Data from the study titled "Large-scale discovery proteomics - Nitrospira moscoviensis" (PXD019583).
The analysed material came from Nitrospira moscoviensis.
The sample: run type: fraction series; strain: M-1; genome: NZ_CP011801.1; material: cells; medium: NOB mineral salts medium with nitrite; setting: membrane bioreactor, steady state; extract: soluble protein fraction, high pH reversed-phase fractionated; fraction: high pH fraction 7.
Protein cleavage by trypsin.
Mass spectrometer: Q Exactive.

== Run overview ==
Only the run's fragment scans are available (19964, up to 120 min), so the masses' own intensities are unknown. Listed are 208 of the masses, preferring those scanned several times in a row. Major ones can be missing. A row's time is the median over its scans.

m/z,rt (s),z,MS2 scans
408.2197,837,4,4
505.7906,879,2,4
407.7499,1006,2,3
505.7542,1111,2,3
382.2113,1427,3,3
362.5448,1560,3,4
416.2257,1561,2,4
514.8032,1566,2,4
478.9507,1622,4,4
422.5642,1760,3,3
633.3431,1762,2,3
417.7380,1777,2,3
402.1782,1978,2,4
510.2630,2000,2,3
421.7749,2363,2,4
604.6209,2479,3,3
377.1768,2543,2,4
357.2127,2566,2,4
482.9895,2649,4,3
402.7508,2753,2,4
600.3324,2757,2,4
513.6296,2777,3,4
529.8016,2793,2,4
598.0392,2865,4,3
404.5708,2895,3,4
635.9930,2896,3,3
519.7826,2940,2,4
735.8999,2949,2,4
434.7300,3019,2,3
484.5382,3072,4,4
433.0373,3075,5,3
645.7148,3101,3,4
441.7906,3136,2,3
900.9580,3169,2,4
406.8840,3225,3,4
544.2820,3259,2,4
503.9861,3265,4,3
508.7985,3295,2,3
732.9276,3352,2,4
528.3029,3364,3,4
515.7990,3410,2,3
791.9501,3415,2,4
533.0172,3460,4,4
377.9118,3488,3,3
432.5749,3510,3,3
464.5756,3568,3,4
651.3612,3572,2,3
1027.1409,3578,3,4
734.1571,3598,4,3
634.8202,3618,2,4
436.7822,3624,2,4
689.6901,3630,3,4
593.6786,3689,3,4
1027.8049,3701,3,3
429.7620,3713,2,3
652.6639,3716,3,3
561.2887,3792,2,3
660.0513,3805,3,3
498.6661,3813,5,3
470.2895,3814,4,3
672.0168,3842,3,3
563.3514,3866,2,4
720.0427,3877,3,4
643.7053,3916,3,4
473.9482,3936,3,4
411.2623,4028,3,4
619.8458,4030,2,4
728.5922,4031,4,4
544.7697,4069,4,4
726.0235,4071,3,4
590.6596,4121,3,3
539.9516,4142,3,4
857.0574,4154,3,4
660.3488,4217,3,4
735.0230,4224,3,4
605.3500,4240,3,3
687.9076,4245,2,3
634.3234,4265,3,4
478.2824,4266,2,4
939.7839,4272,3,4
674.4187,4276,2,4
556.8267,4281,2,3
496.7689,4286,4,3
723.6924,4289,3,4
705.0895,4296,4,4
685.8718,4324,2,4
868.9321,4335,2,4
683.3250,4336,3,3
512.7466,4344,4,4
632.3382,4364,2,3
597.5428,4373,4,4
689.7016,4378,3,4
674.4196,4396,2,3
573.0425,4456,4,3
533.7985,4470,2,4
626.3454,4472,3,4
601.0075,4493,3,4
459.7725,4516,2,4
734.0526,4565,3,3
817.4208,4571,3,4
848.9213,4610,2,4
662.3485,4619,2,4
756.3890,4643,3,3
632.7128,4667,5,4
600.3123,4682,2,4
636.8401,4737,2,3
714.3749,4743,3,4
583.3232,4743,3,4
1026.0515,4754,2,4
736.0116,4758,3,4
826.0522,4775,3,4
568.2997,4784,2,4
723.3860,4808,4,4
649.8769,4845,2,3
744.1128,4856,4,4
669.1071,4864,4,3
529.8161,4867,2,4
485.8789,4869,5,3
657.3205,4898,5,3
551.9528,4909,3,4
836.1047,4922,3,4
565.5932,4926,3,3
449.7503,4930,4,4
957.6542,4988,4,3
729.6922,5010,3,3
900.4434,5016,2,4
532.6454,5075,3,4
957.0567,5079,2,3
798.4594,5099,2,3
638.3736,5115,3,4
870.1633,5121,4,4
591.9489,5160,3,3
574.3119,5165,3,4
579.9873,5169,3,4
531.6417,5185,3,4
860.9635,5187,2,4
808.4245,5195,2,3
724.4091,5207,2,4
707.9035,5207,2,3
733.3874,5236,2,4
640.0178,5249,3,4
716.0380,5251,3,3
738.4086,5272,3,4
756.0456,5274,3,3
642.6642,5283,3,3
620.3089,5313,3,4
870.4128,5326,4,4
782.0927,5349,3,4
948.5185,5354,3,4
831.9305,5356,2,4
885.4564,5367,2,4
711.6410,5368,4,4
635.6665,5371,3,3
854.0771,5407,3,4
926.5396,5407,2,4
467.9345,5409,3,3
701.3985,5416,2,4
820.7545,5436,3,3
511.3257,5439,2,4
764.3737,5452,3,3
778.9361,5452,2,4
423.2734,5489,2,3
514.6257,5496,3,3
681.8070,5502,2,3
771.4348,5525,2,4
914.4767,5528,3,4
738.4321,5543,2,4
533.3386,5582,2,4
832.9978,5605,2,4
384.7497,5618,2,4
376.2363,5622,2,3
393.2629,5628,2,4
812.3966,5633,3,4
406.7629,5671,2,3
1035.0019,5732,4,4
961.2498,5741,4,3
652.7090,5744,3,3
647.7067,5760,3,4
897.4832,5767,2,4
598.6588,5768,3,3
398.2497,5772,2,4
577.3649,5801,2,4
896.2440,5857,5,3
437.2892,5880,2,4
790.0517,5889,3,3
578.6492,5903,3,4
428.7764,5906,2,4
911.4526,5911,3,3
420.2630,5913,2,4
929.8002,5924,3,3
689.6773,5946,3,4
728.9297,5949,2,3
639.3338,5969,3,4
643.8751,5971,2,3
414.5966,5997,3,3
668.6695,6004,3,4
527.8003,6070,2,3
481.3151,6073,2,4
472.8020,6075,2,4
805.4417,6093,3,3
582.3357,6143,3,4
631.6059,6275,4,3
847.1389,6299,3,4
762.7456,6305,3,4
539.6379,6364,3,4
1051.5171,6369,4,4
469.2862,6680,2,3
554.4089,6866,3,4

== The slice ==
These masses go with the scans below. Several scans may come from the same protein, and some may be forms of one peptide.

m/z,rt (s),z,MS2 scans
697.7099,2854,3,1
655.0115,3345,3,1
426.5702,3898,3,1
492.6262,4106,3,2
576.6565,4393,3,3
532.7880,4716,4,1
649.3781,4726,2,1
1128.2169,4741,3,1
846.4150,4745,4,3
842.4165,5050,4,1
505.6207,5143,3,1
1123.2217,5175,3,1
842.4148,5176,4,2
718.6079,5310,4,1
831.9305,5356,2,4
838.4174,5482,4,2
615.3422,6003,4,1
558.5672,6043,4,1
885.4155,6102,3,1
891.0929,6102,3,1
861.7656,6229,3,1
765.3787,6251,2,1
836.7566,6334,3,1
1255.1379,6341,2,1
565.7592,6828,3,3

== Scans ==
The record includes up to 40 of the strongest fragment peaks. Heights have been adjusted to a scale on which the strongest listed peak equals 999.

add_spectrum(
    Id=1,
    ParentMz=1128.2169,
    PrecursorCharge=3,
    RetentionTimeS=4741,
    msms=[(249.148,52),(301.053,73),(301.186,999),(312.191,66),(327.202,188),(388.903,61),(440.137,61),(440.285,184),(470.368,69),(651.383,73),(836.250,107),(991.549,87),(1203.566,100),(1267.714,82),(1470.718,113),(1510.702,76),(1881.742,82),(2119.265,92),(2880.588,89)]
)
Matches:
- LPTKPNPSGVYIM[+15.9949]FEGTPYAHLM[+15.9949]VYQDPGK | 0.60
From: Lipoprotein (NITMOv2_1899, A0A0K2GBS1), if the peptide is right
Marked peaks: 301.186 = y3 | 312.191 = b3 | 327.202 = internal-PTK | 440.285 = b4 | 651.383 = b6 | 991.549 = b10 | 1203.566 = y10 | 1267.714 = b12

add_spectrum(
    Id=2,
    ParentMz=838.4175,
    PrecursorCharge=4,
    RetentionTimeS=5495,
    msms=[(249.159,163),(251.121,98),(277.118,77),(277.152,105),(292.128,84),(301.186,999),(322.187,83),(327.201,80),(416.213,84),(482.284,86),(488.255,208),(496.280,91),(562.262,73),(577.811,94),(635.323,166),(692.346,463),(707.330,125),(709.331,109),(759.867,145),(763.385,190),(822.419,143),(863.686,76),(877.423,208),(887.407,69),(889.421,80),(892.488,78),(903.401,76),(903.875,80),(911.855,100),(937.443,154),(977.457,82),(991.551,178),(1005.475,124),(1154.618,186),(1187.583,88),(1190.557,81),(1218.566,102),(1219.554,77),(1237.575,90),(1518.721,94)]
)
Matches:
- LPTKPNPSGVYIMFEGTPYAHLMVYQDPGK | 0.90
From: Lipoprotein (NITMOv2_1899, A0A0K2GBS1)
Marked peaks: 249.159 = internal-YI-28 | 277.118 = internal-FE | 277.152 = internal-YI | 292.128 = internal-YQ | 301.186 = y3 | 322.187 = internal-AHL | 327.201 = internal-PTK | 416.213 = y4 | 496.280 = b10^2 | 577.811 = b11^2 | 707.330 = y6 | 759.867 = y13^2 | 892.488 = b9 | 937.443 = y8 | 991.551 = b10 | 1154.618 = b11 | 1187.583 = y10 | 1518.721 = y13

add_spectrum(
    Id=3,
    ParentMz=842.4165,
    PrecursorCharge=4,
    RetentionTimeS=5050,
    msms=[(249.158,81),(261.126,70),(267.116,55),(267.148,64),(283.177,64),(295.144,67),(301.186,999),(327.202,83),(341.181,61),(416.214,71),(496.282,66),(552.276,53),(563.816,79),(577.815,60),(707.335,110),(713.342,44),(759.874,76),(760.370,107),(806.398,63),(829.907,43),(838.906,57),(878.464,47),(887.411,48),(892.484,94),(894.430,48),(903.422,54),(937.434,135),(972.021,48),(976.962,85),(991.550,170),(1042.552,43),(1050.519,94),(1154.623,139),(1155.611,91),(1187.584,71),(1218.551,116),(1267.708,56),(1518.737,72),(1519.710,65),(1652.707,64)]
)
Relative to scan 2, the neutral mass is about 16.00 Da heavier. The peaks in common include scan 2's b11^2, y3, y4, y6, y8, y10, y13 and y13^2.
Matches:
- LPTKPNPSGVYIM[+15.9949]FEGTPYAHLMVYQDPGK | 0.99
From: Lipoprotein (NITMOv2_1899, A0A0K2GBS1)
Marked peaks: 261.126 = internal-IM[+15.9949] | 283.177 = y3-18 | 301.186 = y3 | 327.202 = internal-PTK | 341.181 = internal-PSGV | 416.214 = y4 | 496.282 = b10^2 | 552.276 = internal-PNPSGV | 577.815 = b11^2 | 707.335 = y6 | 713.342 = internal-PYAHLM | 759.874 = y13^2 | 760.370 = y13^2 M+1 | 806.398 = y7 | 829.907 = y15-18^2 | 838.906 = y15^2 | 892.484 = b9 | 894.430 = y16-18^2 | 903.422 = y16^2 | 937.434 = y8 | 976.962 = y17^2 | 991.550 = b10 | 1050.519 = y9 | 1154.623 = b11 | 1187.584 = y10 | 1267.708 = b12 | 1518.737 = y13 | 1519.710 = y27-17^2

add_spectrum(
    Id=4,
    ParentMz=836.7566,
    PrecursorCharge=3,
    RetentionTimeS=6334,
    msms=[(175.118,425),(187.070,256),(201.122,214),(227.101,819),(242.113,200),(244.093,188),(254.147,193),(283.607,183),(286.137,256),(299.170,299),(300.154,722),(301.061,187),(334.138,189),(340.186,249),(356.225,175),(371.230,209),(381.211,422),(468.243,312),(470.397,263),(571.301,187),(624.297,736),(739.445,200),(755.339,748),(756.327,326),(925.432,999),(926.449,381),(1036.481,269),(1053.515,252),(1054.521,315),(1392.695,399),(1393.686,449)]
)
Matches:
- ADLLTGIVGEFPELQGIMGGEYAK | 0.90
From: Glycine--tRNA ligase beta subunit (glyS, A0A0K2GG37)
Marked peaks: 187.070 = b2 | 201.122 = y2-17 | 227.101 = internal-PE | 244.093 = internal-GGE | 286.137 = internal-VGE | 299.170 = internal-LQG | 300.154 = b3 | 334.138 = internal-GEF | 340.186 = internal-PEL | 371.230 = internal-TGIV | 381.211 = y3 | 468.243 = internal-PELQ | 571.301 = b6 | 624.297 = y6 | 755.339 = y7 | 925.432 = y9 | 1036.481 = y10-17 | 1053.515 = y10 | 1054.521 = y10 M+1 | 1392.695 = y13

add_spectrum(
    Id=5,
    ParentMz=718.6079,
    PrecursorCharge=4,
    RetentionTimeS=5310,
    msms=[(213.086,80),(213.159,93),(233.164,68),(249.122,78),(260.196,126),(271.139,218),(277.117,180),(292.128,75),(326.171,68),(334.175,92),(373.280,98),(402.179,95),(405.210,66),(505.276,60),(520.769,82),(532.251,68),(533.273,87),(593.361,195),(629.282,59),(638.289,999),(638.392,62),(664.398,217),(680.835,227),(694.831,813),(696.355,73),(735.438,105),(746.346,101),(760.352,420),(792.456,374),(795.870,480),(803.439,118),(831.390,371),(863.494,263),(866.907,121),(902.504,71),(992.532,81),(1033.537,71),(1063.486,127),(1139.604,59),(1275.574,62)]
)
Matches:
- VIVHTSHC[+57.0215]EPDIMAAAFEAGAAGYLIK | 0.99
From: Response regulatory domain-containing protein (NITMOv2_4039, A0A0K2GHJ5)
Marked peaks: 213.086 = internal-PD | 213.159 = b2 | 249.122 = internal-FE-28 | 260.196 = y2 | 271.139 = internal-AGAA | 277.117 = internal-FE | 292.128 = internal-AGY | 326.171 = internal-PDI | 334.175 = internal-GYL | 373.280 = y3 | 405.210 = internal-AGYL | 532.251 = b9^2 | 593.361 = y5 | 629.282 = b11-18^2 | 638.289 = b11^2 | 664.398 = y6 | 694.831 = b12^2 | 735.438 = y7 | 760.352 = b13^2 | 792.456 = y8 | 795.870 = b14^2 | 831.390 = b15^2 | 863.494 = y9 | 866.907 = b16^2 | 992.532 = y10 | 1063.486 = b9 | 1139.604 = y11 | 1275.574 = b11

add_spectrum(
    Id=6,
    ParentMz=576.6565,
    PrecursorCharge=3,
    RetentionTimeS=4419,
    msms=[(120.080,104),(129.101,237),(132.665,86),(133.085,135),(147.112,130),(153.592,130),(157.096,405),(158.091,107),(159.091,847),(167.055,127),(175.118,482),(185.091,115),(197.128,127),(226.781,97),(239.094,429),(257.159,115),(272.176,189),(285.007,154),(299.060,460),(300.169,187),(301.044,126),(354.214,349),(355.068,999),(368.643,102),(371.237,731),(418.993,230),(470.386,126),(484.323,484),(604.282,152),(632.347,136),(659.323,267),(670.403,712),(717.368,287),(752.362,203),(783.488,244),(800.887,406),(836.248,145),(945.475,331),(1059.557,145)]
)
Matches:
- SPPGHGAIVEIWLPVR | 0.99
From: histidine kinase (NITMOv2_3002, A0A0K2GFP7)
Marked peaks: 157.096 = a2 | 158.091 = y1-17 | 159.091 = imm W | 175.118 = y1 | 185.091 = b2 | 197.128 = internal-PV | 257.159 = y2-17 | 272.176 = internal-IW-28 | 300.169 = internal-IW | 354.214 = y3-17 | 371.237 = y3 | 484.323 = y4 | 604.282 = b7 | 670.403 = y5 | 717.368 = b8 | 783.488 = y6 | 945.475 = b10

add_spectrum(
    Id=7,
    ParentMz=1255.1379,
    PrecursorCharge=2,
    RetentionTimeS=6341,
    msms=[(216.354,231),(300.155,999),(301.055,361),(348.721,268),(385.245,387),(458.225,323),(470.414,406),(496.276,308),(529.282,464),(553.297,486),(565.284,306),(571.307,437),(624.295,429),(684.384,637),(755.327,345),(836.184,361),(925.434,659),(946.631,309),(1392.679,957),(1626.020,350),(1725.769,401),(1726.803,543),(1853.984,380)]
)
Matches:
- ADLLTGIVGEFPELQGIMGGEYAK picked at isotope +1 | 0.90
From: Glycine--tRNA ligase beta subunit (glyS, A0A0K2GG37)
Marked peaks: 300.155 = b3 | 385.245 = internal-LLTG | 496.276 = b5-18 | 553.297 = b6-18 | 571.307 = b6 | 624.295 = y6 | 684.384 = b7 | 755.327 = y7 | 925.434 = y9 | 1392.679 = y13

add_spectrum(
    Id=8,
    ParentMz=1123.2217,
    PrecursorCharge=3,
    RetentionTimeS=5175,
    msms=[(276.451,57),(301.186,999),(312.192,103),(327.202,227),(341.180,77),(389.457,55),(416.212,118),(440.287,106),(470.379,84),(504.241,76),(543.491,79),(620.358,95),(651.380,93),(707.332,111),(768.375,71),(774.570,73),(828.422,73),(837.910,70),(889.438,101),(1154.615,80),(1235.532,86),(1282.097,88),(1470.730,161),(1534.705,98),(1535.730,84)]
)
Matches:
- LPTKPNPSGVYIMFEGTPYAHLM[+15.9949]VYQDPGK picked at isotope +1 | 0.65
- LPTKPNPSGVYIM[+15.9949]FEGTPYAHLMVYQDPGK picked at isotope +1 | 0.20
The doubt is over which residue is modified.
From: Lipoprotein (NITMOv2_1899, A0A0K2GBS1)
Marked peaks (best match): 301.186 = y3 | 312.192 = b3 | 327.202 = internal-PTK | 341.180 = internal-PSGV | 416.212 = y4 | 440.287 = b4 | 504.241 = internal-PSGVY | 651.380 = b6 | 707.332 = y6 | 889.438 = y8-64 | 1154.615 = b11 | 1470.730 = y13-64

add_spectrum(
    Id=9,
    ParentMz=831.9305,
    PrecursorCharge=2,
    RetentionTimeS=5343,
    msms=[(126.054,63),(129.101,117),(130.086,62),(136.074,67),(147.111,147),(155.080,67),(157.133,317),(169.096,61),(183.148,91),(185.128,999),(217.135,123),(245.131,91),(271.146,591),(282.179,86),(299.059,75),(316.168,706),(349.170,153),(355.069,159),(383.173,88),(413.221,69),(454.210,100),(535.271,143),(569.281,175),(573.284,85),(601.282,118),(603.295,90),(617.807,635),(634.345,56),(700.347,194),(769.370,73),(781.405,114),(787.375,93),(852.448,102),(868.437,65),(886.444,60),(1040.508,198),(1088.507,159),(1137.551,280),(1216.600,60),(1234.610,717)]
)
Matches:
- ALMLPPGMAFVSVSDK | 0.99
From: Serine-glyoxylate transaminase (sgaA, A0A0K2GGS4)
Marked peaks: 129.101 = y1-18 | 130.086 = y1-17 | 147.111 = y1 | 155.080 = internal-PG | 157.133 = a2 | 185.128 = b2 | 217.135 = internal-LM-28 | 245.131 = internal-LM | 316.168 = b3 | 349.170 = y3 | 383.173 = internal-PPGM | 454.210 = internal-PPGMA | 535.271 = y5 | 569.281 = y11^2 | 601.282 = internal-PPGMAF | 603.295 = internal-PGMAFV | 617.807 = y12^2 | 634.345 = y6 | 781.405 = y7 | 852.448 = y8 | 1040.508 = y10 | 1137.551 = y11 | 1216.600 = y12-18 | 1234.610 = y12

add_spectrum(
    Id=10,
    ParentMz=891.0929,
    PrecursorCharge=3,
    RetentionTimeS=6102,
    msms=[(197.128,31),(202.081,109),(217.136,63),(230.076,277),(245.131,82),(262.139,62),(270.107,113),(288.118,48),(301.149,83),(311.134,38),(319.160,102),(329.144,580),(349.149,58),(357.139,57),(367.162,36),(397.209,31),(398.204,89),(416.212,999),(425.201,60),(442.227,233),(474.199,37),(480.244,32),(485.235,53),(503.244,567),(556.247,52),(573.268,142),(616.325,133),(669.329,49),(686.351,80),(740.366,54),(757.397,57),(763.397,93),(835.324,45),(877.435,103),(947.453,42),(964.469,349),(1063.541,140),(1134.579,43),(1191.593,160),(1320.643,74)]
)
Matches:
- NDVLMLASSGTGGM[+15.9949]EGAVSNFLSPGDK picked at isotope +1 | 0.90
From: Serine-glyoxylate transaminase (sgaA, A0A0K2GGS4)
Marked peaks: 202.081 = a2 | 217.136 = internal-LM-28 | 230.076 = b2 | 245.131 = internal-LM | 262.139 = y2 | 270.107 = internal-PGD | 301.149 = a3 | 311.134 = b3-18 | 319.160 = y3 | 329.144 = b3 | 349.149 = internal-SNF | 357.139 = internal-SPGD | 398.204 = y4-18 | 416.212 = y4 | 425.201 = b4-17 | 442.227 = b4 | 485.235 = y5-18 | 503.244 = y5 | 556.247 = b5-17 | 573.268 = b5 | 616.325 = y6 | 669.329 = b6-17 | 686.351 = b6 | 740.366 = b7-17 | 763.397 = y7 | 877.435 = y8 | 947.453 = y9-17 | 964.469 = y9 | 1063.541 = y10 | 1134.579 = y11 | 1191.593 = y12 | 1320.643 = y13

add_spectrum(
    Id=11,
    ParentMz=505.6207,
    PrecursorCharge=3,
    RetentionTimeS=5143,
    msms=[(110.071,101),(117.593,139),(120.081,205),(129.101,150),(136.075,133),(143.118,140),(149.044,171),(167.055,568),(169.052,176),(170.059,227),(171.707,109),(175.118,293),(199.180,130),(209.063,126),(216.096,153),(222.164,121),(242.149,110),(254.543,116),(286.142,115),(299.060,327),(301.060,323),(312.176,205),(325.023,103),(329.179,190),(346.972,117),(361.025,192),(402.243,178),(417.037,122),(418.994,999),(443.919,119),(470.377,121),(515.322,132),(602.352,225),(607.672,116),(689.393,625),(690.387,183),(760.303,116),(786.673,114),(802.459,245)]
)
Matches:
- GDLVSGAILSSIVQR | 0.90
From: Putative ATPase, AAA family (NITMOv2_0800, A0A0K2G8G9)
Marked peaks: 175.118 = y1 | 286.142 = b3 | 402.243 = y3 | 515.322 = y4 | 602.352 = y5 | 689.393 = y6 | 802.459 = y7

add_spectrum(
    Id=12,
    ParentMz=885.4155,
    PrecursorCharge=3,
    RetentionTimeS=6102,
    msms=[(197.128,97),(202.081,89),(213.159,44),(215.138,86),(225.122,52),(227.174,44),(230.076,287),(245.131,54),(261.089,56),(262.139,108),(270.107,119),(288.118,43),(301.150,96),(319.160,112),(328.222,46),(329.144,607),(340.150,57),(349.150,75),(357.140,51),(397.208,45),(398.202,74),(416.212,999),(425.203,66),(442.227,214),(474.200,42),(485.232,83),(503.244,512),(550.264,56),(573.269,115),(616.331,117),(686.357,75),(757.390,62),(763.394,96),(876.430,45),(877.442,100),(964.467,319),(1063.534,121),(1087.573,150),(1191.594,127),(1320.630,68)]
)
Matches:
- NDVLMLASSGTGGMEGAVSNFLSPGDK | 0.99
From: Serine-glyoxylate transaminase (sgaA, A0A0K2GGS4)
Marked peaks: 202.081 = a2 | 213.159 = internal-VL | 230.076 = b2 | 245.131 = internal-LM | 261.089 = internal-ME | 262.139 = y2 | 270.107 = internal-PGD | 301.150 = a3 | 319.160 = y3 | 329.144 = b3 | 349.150 = internal-SNF | 357.140 = internal-SPGD | 398.202 = y4-18 | 416.212 = y4 | 425.203 = b4-17 | 442.227 = b4 | 485.232 = y5-18 | 503.244 = y5 | 573.269 = b5 | 616.331 = y6 | 686.357 = b6 | 757.390 = b7 | 763.394 = y7 | 877.442 = y8 | 964.467 = y9 | 1063.534 = y10 | 1191.594 = y12 | 1320.630 = y13

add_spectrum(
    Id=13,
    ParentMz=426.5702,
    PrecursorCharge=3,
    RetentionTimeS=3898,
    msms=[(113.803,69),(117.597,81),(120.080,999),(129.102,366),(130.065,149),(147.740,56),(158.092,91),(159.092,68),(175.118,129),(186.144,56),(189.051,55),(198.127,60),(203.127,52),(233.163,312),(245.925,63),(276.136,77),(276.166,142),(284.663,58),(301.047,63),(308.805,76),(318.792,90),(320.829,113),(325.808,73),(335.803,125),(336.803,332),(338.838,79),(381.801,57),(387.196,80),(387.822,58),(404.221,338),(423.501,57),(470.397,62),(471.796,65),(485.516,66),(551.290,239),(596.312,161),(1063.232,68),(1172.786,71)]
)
Matches:
- EGLKWLFQTR | 0.85
From: Serine-glyoxylate transaminase (sgaA, A0A0K2GGS4)
Marked peaks: 120.080 = imm F | 158.092 = y1-17 | 159.092 = imm W | 175.118 = y1 | 276.136 = internal-FQ | 276.166 = y2 | 387.196 = y3-17 | 404.221 = y3 | 551.290 = y4 | 596.312 = b5-18

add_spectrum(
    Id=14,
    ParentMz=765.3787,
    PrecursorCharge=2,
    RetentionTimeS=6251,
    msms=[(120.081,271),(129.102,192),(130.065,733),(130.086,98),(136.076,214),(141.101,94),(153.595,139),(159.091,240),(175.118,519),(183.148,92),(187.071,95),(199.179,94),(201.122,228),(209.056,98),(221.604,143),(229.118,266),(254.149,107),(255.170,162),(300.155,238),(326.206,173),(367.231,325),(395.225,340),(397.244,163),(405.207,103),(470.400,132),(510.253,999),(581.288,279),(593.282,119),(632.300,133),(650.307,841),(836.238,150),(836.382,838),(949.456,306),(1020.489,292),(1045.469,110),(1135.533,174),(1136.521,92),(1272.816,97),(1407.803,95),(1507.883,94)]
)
Matches:
- [-17.0265]-QGLLDALWGSTTER | 0.99
From: Putative Universal stress protein (NITMOv2_2991, A0A0K2GEL7)
Marked peaks: 159.091 = imm W | 175.118 = y1 | 187.071 = internal-DA | 201.122 = internal-LD-28 | 229.118 = internal-LD | 254.149 = a3 | 300.155 = internal-LDA | 367.231 = a4 | 395.225 = b4 | 405.207 = y3 | 510.253 = b5 | 581.288 = b6 | 593.282 = y5 | 632.300 = y6-18 | 650.307 = y6 | 836.382 = y7 | 949.456 = y8 | 1135.533 = y10

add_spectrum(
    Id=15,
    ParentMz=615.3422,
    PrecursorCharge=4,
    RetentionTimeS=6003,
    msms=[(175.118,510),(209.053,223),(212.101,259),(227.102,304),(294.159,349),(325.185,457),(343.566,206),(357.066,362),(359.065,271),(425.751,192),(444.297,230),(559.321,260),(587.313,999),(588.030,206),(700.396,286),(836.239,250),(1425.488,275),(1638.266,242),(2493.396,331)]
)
Matches:
- NPLIGIGSLATHLAEQAALPESVR picked at isotope +1 | 0.60
From: histidine kinase (NITMOv2_3002, A0A0K2GFP7), if the peptide is right
Marked peaks: 175.118 = y1 | 212.101 = b2 | 227.102 = internal-PE | 294.159 = y5^2 | 325.185 = b3 | 587.313 = y5 | 700.396 = y6

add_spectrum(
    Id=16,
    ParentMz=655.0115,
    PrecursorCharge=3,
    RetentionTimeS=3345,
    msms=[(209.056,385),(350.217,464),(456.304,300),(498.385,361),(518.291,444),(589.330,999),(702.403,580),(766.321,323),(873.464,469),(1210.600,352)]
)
Matches:
- LKTDTAAFNQGNLAETLR | 0.60
From: Uncharacterized protein (NITMOv2_3174, A0A0K2GF39), if the peptide is right
Marked peaks: 518.291 = y4 | 589.330 = y5 | 702.403 = y6 | 873.464 = y8

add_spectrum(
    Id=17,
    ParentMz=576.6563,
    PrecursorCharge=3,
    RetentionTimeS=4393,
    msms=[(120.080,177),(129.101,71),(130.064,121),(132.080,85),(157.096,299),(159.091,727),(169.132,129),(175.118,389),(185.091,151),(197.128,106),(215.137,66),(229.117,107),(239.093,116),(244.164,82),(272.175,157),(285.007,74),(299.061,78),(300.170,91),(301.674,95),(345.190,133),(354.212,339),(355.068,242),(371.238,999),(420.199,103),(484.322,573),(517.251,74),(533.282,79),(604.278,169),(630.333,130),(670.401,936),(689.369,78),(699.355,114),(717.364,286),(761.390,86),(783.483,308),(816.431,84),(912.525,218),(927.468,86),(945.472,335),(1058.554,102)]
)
Same precursor as scan 6 and at about the same time. Shared peaks include scan 6's b7, b8, b10, y1, y3, y4, y5 and y6.
Matches:
- SPPGHGAIVEIWLPVR | 0.99
From: histidine kinase (NITMOv2_3002, A0A0K2GFP7)
Marked peaks: 157.096 = a2 | 159.091 = imm W | 169.132 = internal-PV-28 | 175.118 = y1 | 185.091 = b2 | 197.128 = internal-PV | 229.117 = internal-VE | 272.175 = internal-IW-28 | 300.170 = internal-IW | 354.212 = y3-17 | 371.238 = y3 | 420.199 = internal-PGHGA | 484.322 = y4 | 517.251 = internal-PPGHGA | 533.282 = internal-PGHGAI | 604.278 = b7 | 670.401 = y5 | 689.369 = a8 | 699.355 = b8-18 | 717.364 = b8 | 783.483 = y6 | 816.431 = b9 | 912.525 = y7 | 927.468 = b10-18 | 945.472 = b10 | 1058.554 = b11

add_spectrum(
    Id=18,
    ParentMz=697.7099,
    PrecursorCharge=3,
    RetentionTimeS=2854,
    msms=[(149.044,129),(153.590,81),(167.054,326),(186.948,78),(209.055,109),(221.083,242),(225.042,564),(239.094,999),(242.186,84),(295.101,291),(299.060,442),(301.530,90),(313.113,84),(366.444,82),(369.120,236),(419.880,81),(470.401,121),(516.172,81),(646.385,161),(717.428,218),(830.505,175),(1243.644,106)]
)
Matches:
- LKTDTAAFNQGNLAETLRK | 0.60
From: Uncharacterized protein (NITMOv2_3174, A0A0K2GF39), if the peptide is right
Marked peaks: 242.186 = b2 | 646.385 = y5 | 717.428 = y6 | 830.505 = y7

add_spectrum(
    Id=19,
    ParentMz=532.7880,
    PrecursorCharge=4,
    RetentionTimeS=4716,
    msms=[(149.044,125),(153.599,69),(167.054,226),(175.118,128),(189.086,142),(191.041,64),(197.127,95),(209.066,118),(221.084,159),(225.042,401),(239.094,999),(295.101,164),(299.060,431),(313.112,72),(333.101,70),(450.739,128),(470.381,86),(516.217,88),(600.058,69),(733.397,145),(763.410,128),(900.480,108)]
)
Matches: none found

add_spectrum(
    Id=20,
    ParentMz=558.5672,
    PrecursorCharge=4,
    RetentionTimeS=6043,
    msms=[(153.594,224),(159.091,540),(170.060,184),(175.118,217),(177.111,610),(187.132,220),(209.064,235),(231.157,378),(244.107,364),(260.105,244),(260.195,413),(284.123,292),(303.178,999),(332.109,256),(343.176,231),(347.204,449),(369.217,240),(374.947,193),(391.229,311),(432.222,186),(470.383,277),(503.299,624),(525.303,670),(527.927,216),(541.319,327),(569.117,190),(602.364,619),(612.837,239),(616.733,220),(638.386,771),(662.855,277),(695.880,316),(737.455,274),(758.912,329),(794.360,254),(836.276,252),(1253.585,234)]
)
Matches:
- KPADLLVVATHAGDQLVGWLK | 0.90
From: Putative Universal stress protein (NITMOv2_2991, A0A0K2GEL7)
Marked peaks: 159.091 = imm W | 260.195 = y2 | 284.123 = internal-PAD | 343.176 = internal-VGW | 503.299 = y4 | 525.303 = b5 | 602.364 = y5 | 638.386 = b6 | 662.855 = y12^2 | 737.455 = b7 | 758.912 = b15^2

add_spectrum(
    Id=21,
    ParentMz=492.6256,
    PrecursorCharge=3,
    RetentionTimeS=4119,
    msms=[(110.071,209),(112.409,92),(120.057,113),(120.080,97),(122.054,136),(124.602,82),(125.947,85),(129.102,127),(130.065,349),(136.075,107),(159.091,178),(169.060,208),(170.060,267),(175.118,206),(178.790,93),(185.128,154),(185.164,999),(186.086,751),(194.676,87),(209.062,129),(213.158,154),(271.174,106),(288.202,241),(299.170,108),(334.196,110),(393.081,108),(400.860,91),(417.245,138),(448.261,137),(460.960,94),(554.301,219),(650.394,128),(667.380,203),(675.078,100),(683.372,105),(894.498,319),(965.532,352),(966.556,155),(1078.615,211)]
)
Matches:
- LVGQLAGGILHEIR | 0.99
From: histidine kinase (NITMOv2_3002, A0A0K2GFP7)
Marked peaks: 110.071 = imm H | 175.118 = y1 | 185.164 = a2 | 186.086 = internal-AGG | 213.158 = b2 | 271.174 = y2-17 | 288.202 = y2 | 299.170 = internal-GQL | 334.196 = y5^2 | 417.245 = y3 | 554.301 = y4 | 667.380 = y5

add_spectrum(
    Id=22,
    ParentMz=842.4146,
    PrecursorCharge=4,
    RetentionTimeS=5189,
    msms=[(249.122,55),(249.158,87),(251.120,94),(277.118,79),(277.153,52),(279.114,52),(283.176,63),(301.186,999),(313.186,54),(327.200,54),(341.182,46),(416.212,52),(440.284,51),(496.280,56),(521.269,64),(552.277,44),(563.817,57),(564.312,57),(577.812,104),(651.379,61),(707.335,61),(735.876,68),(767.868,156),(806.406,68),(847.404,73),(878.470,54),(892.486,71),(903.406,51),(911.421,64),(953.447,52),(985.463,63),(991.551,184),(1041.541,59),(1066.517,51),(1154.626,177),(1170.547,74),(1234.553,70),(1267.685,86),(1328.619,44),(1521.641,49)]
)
Same precursor as scan 3, but 2 min later. A modification may sit on another residue here, which would move the fragments between the two sites. Shared peaks include scan 3's b9, b10, b10^2, b11^2, y3, y4, y6 and y7.
Matches:
- LPTKPNPSGVYIMFEGTPYAHLM[+15.9949]VYQDPGK | 0.90
From: Lipoprotein (NITMOv2_1899, A0A0K2GBS1)
Marked peaks: 249.122 = internal-FE-28 | 249.158 = internal-YI-28 | 251.120 = internal-MF-28 | 277.118 = internal-FE | 277.153 = internal-YI | 279.114 = internal-MF | 283.176 = y3-18 | 301.186 = y3 | 327.200 = internal-PTK | 341.182 = internal-PSGV | 416.212 = y4 | 440.284 = b4 | 496.280 = b10^2 | 552.277 = internal-PNPSGV | 577.812 = b11^2 | 651.379 = b6 | 707.335 = y6 | 767.868 = y13^2 | 806.406 = y7 | 892.486 = b9 | 911.421 = y16^2 | 991.551 = b10 | 1066.517 = y9

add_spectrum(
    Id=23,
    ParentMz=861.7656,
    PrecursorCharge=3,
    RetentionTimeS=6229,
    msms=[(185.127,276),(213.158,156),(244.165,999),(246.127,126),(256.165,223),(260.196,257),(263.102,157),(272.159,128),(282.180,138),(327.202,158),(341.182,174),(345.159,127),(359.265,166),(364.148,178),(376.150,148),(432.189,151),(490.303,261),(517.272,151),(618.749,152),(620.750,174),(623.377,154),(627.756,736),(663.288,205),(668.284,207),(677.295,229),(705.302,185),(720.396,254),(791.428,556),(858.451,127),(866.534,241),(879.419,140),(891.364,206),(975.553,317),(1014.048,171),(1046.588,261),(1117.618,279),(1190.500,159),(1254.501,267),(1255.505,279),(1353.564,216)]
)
Matches:
- LSHM[+15.9949]GYADTFDVIAALAATEMVLK | 0.99
From: Serine-glyoxylate transaminase (sgaA, A0A0K2GGS4)
Marked peaks: 185.127 = internal-IA | 213.158 = internal-VI | 256.165 = internal-IAA | 260.196 = y2 | 263.102 = internal-FD | 327.202 = internal-AALA | 359.265 = y3 | 364.148 = internal-DTF | 490.303 = y4 | 618.749 = b11-18^2 | 627.756 = b11^2 | 668.284 = b12-18^2 | 677.295 = b12^2 | 705.302 = b6 | 720.396 = y6 | 791.428 = y7 | 891.364 = b8 | 975.553 = y9 | 1046.588 = y10 | 1117.618 = y11 | 1190.500 = b11-64 | 1254.501 = b11 | 1255.505 = b11 M+1 | 1353.564 = b12

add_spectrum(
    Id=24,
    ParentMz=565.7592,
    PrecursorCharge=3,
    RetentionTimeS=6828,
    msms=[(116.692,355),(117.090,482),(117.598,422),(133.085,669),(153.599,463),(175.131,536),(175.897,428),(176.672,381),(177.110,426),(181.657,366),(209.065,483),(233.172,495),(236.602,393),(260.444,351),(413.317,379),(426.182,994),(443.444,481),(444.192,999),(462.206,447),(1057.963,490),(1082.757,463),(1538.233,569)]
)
Matches: no reliable match

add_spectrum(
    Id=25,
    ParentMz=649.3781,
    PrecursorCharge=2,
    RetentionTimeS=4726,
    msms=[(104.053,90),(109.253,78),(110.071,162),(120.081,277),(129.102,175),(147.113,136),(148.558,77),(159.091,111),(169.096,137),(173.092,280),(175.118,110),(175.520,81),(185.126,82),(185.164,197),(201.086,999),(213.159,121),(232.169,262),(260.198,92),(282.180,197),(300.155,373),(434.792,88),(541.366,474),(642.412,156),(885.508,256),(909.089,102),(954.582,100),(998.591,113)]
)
Matches:
- AEVLGWTPAILK | 0.99
From: histidine kinase (NITMOv2_3002, A0A0K2GFP7)
Marked peaks: 129.102 = y1-18 | 147.113 = y1 | 159.091 = imm W | 169.096 = internal-PA | 173.092 = a2 | 185.126 = internal-AI | 185.164 = internal-VL-28 | 201.086 = b2 | 213.159 = internal-VL | 260.198 = y2 | 282.180 = internal-PAI | 300.155 = b3 | 541.366 = y5 | 642.412 = y6 | 885.508 = y8 | 998.591 = y9

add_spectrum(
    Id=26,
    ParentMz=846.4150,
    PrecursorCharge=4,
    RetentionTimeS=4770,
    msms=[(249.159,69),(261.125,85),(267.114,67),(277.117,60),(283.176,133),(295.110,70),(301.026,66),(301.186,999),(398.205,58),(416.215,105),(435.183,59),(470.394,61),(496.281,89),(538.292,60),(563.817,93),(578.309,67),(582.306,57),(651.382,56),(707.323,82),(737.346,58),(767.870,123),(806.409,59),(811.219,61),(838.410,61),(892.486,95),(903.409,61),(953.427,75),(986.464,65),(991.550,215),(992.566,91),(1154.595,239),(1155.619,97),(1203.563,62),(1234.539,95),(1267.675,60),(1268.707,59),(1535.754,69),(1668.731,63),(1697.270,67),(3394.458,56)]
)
Compared with scan 3, this peptide measures about 15.99 Da heavier. Shared peaks include scan 3's b9, b10, b10^2, y3, y4, y6 and y7. Moved by the same mass, divided by the ion's charge: scan 3's y8 to 953.427, y10 to 1203.563, y13^2 to 767.870.
Matches:
- LPTKPNPSGVYIM[+15.9949]FEGTPYAHLM[+15.9949]VYQDPGK | 0.90
From: Lipoprotein (NITMOv2_1899, A0A0K2GBS1)
Marked peaks: 261.125 = internal-IM[+15.9949] | 267.114 = internal-M[+15.9949]F-28 | 277.117 = internal-FE | 283.176 = y3-18 | 295.110 = internal-M[+15.9949]F | 301.186 = y3 | 398.205 = y4-18 | 416.215 = y4 | 435.183 = internal-FEGT | 496.281 = b10^2 | 582.306 = internal-PYAHL | 651.382 = b6 | 707.323 = y6 | 767.870 = y13^2 | 806.409 = y7 | 838.410 = y15-17^2 | 892.486 = b9 | 953.427 = y8 | 991.550 = b10 | 1203.563 = y10

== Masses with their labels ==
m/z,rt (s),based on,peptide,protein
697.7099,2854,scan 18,LKTDTAAFNQGNLAETLRK (uncertain),"Uncharacterized protein (A0A0K2GF39), if the peptide is right"
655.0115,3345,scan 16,LKTDTAAFNQGNLAETLR (uncertain),"Uncharacterized protein (A0A0K2GF39), if the peptide is right"
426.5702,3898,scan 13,EGLKWLFQTR,sgaA
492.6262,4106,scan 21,LVGQLAGGILHEIR,histidine kinase (A0A0K2GFP7)
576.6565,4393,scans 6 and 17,SPPGHGAIVEIWLPVR,histidine kinase (A0A0K2GFP7)
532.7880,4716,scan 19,unlabelled,-
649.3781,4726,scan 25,AEVLGWTPAILK,histidine kinase (A0A0K2GFP7)
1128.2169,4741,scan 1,LPTKPNPSGVYIM[+15.9949]FEGTPYAHLM[+15.9949]VYQDPGK (uncertain),"Lipoprotein (A0A0K2GBS1), if the peptide is right"
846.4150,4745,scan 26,LPTKPNPSGVYIM[+15.9949]FEGTPYAHLM[+15.9949]VYQDPGK,Lipoprotein (A0A0K2GBS1)
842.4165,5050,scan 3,LPTKPNPSGVYIM[+15.9949]FEGTPYAHLMVYQDPGK,Lipoprotein (A0A0K2GBS1)
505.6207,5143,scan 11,GDLVSGAILSSIVQR,"Putative ATPase, AAA family (A0A0K2G8G9)"
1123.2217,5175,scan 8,LPTKPNPSGVYIMFEGTPYAHLM[+15.9949]VYQDPGK picked at isotope +1 (site uncertain),Lipoprotein (A0A0K2GBS1)
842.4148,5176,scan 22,LPTKPNPSGVYIMFEGTPYAHLM[+15.9949]VYQDPGK,Lipoprotein (A0A0K2GBS1)
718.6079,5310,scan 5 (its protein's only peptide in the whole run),VIVHTSHC[+57.0215]EPDIMAAAFEAGAAGYLIK,Response regulatory domain-containing protein (A0A0K2GHJ5) (rests on one peptide)
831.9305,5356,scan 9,ALMLPPGMAFVSVSDK,sgaA
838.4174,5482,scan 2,LPTKPNPSGVYIMFEGTPYAHLMVYQDPGK,Lipoprotein (A0A0K2GBS1)
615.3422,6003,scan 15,NPLIGIGSLATHLAEQAALPESVR picked at isotope +1 (uncertain),"histidine kinase (A0A0K2GFP7), if the peptide is right"
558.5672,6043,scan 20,KPADLLVVATHAGDQLVGWLK,Putative Universal stress protein (A0A0K2GEL7)
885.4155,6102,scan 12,NDVLMLASSGTGGMEGAVSNFLSPGDK,sgaA
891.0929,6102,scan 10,NDVLMLASSGTGGM[+15.9949]EGAVSNFLSPGDK picked at isotope +1,sgaA
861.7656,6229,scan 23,LSHM[+15.9949]GYADTFDVIAALAATEMVLK,sgaA
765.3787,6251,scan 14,[-17.0265]-QGLLDALWGSTTER,Putative Universal stress protein (A0A0K2GEL7)
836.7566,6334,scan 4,ADLLTGIVGEFPELQGIMGGEYAK,glyS
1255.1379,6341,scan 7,ADLLTGIVGEFPELQGIMGGEYAK picked at isotope +1,glyS
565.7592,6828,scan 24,unlabelled,-

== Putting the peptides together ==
- Scans 6, 17, 21 and 25: 3 peptides of histidine kinase (NITMOv2_3002, A0A0K2GFP7). These scans cover residues 355-366, 446-459 and 649-664 of its 667 residues. Scan 15 may belong here too.
- Scans 9, 10, 12, 13 and 23: 4 peptides of Serine-glyoxylate transaminase (sgaA, A0A0K2GGS4). These scans cover residues 43-79, 192-207 and 335-358 of its 380 residues.
- Scans 14 and 20: 2 peptides of Putative Universal stress protein (NITMOv2_2991, A0A0K2GEL7). These scans cover residues 110-130 and 256-269 of its 296 residues.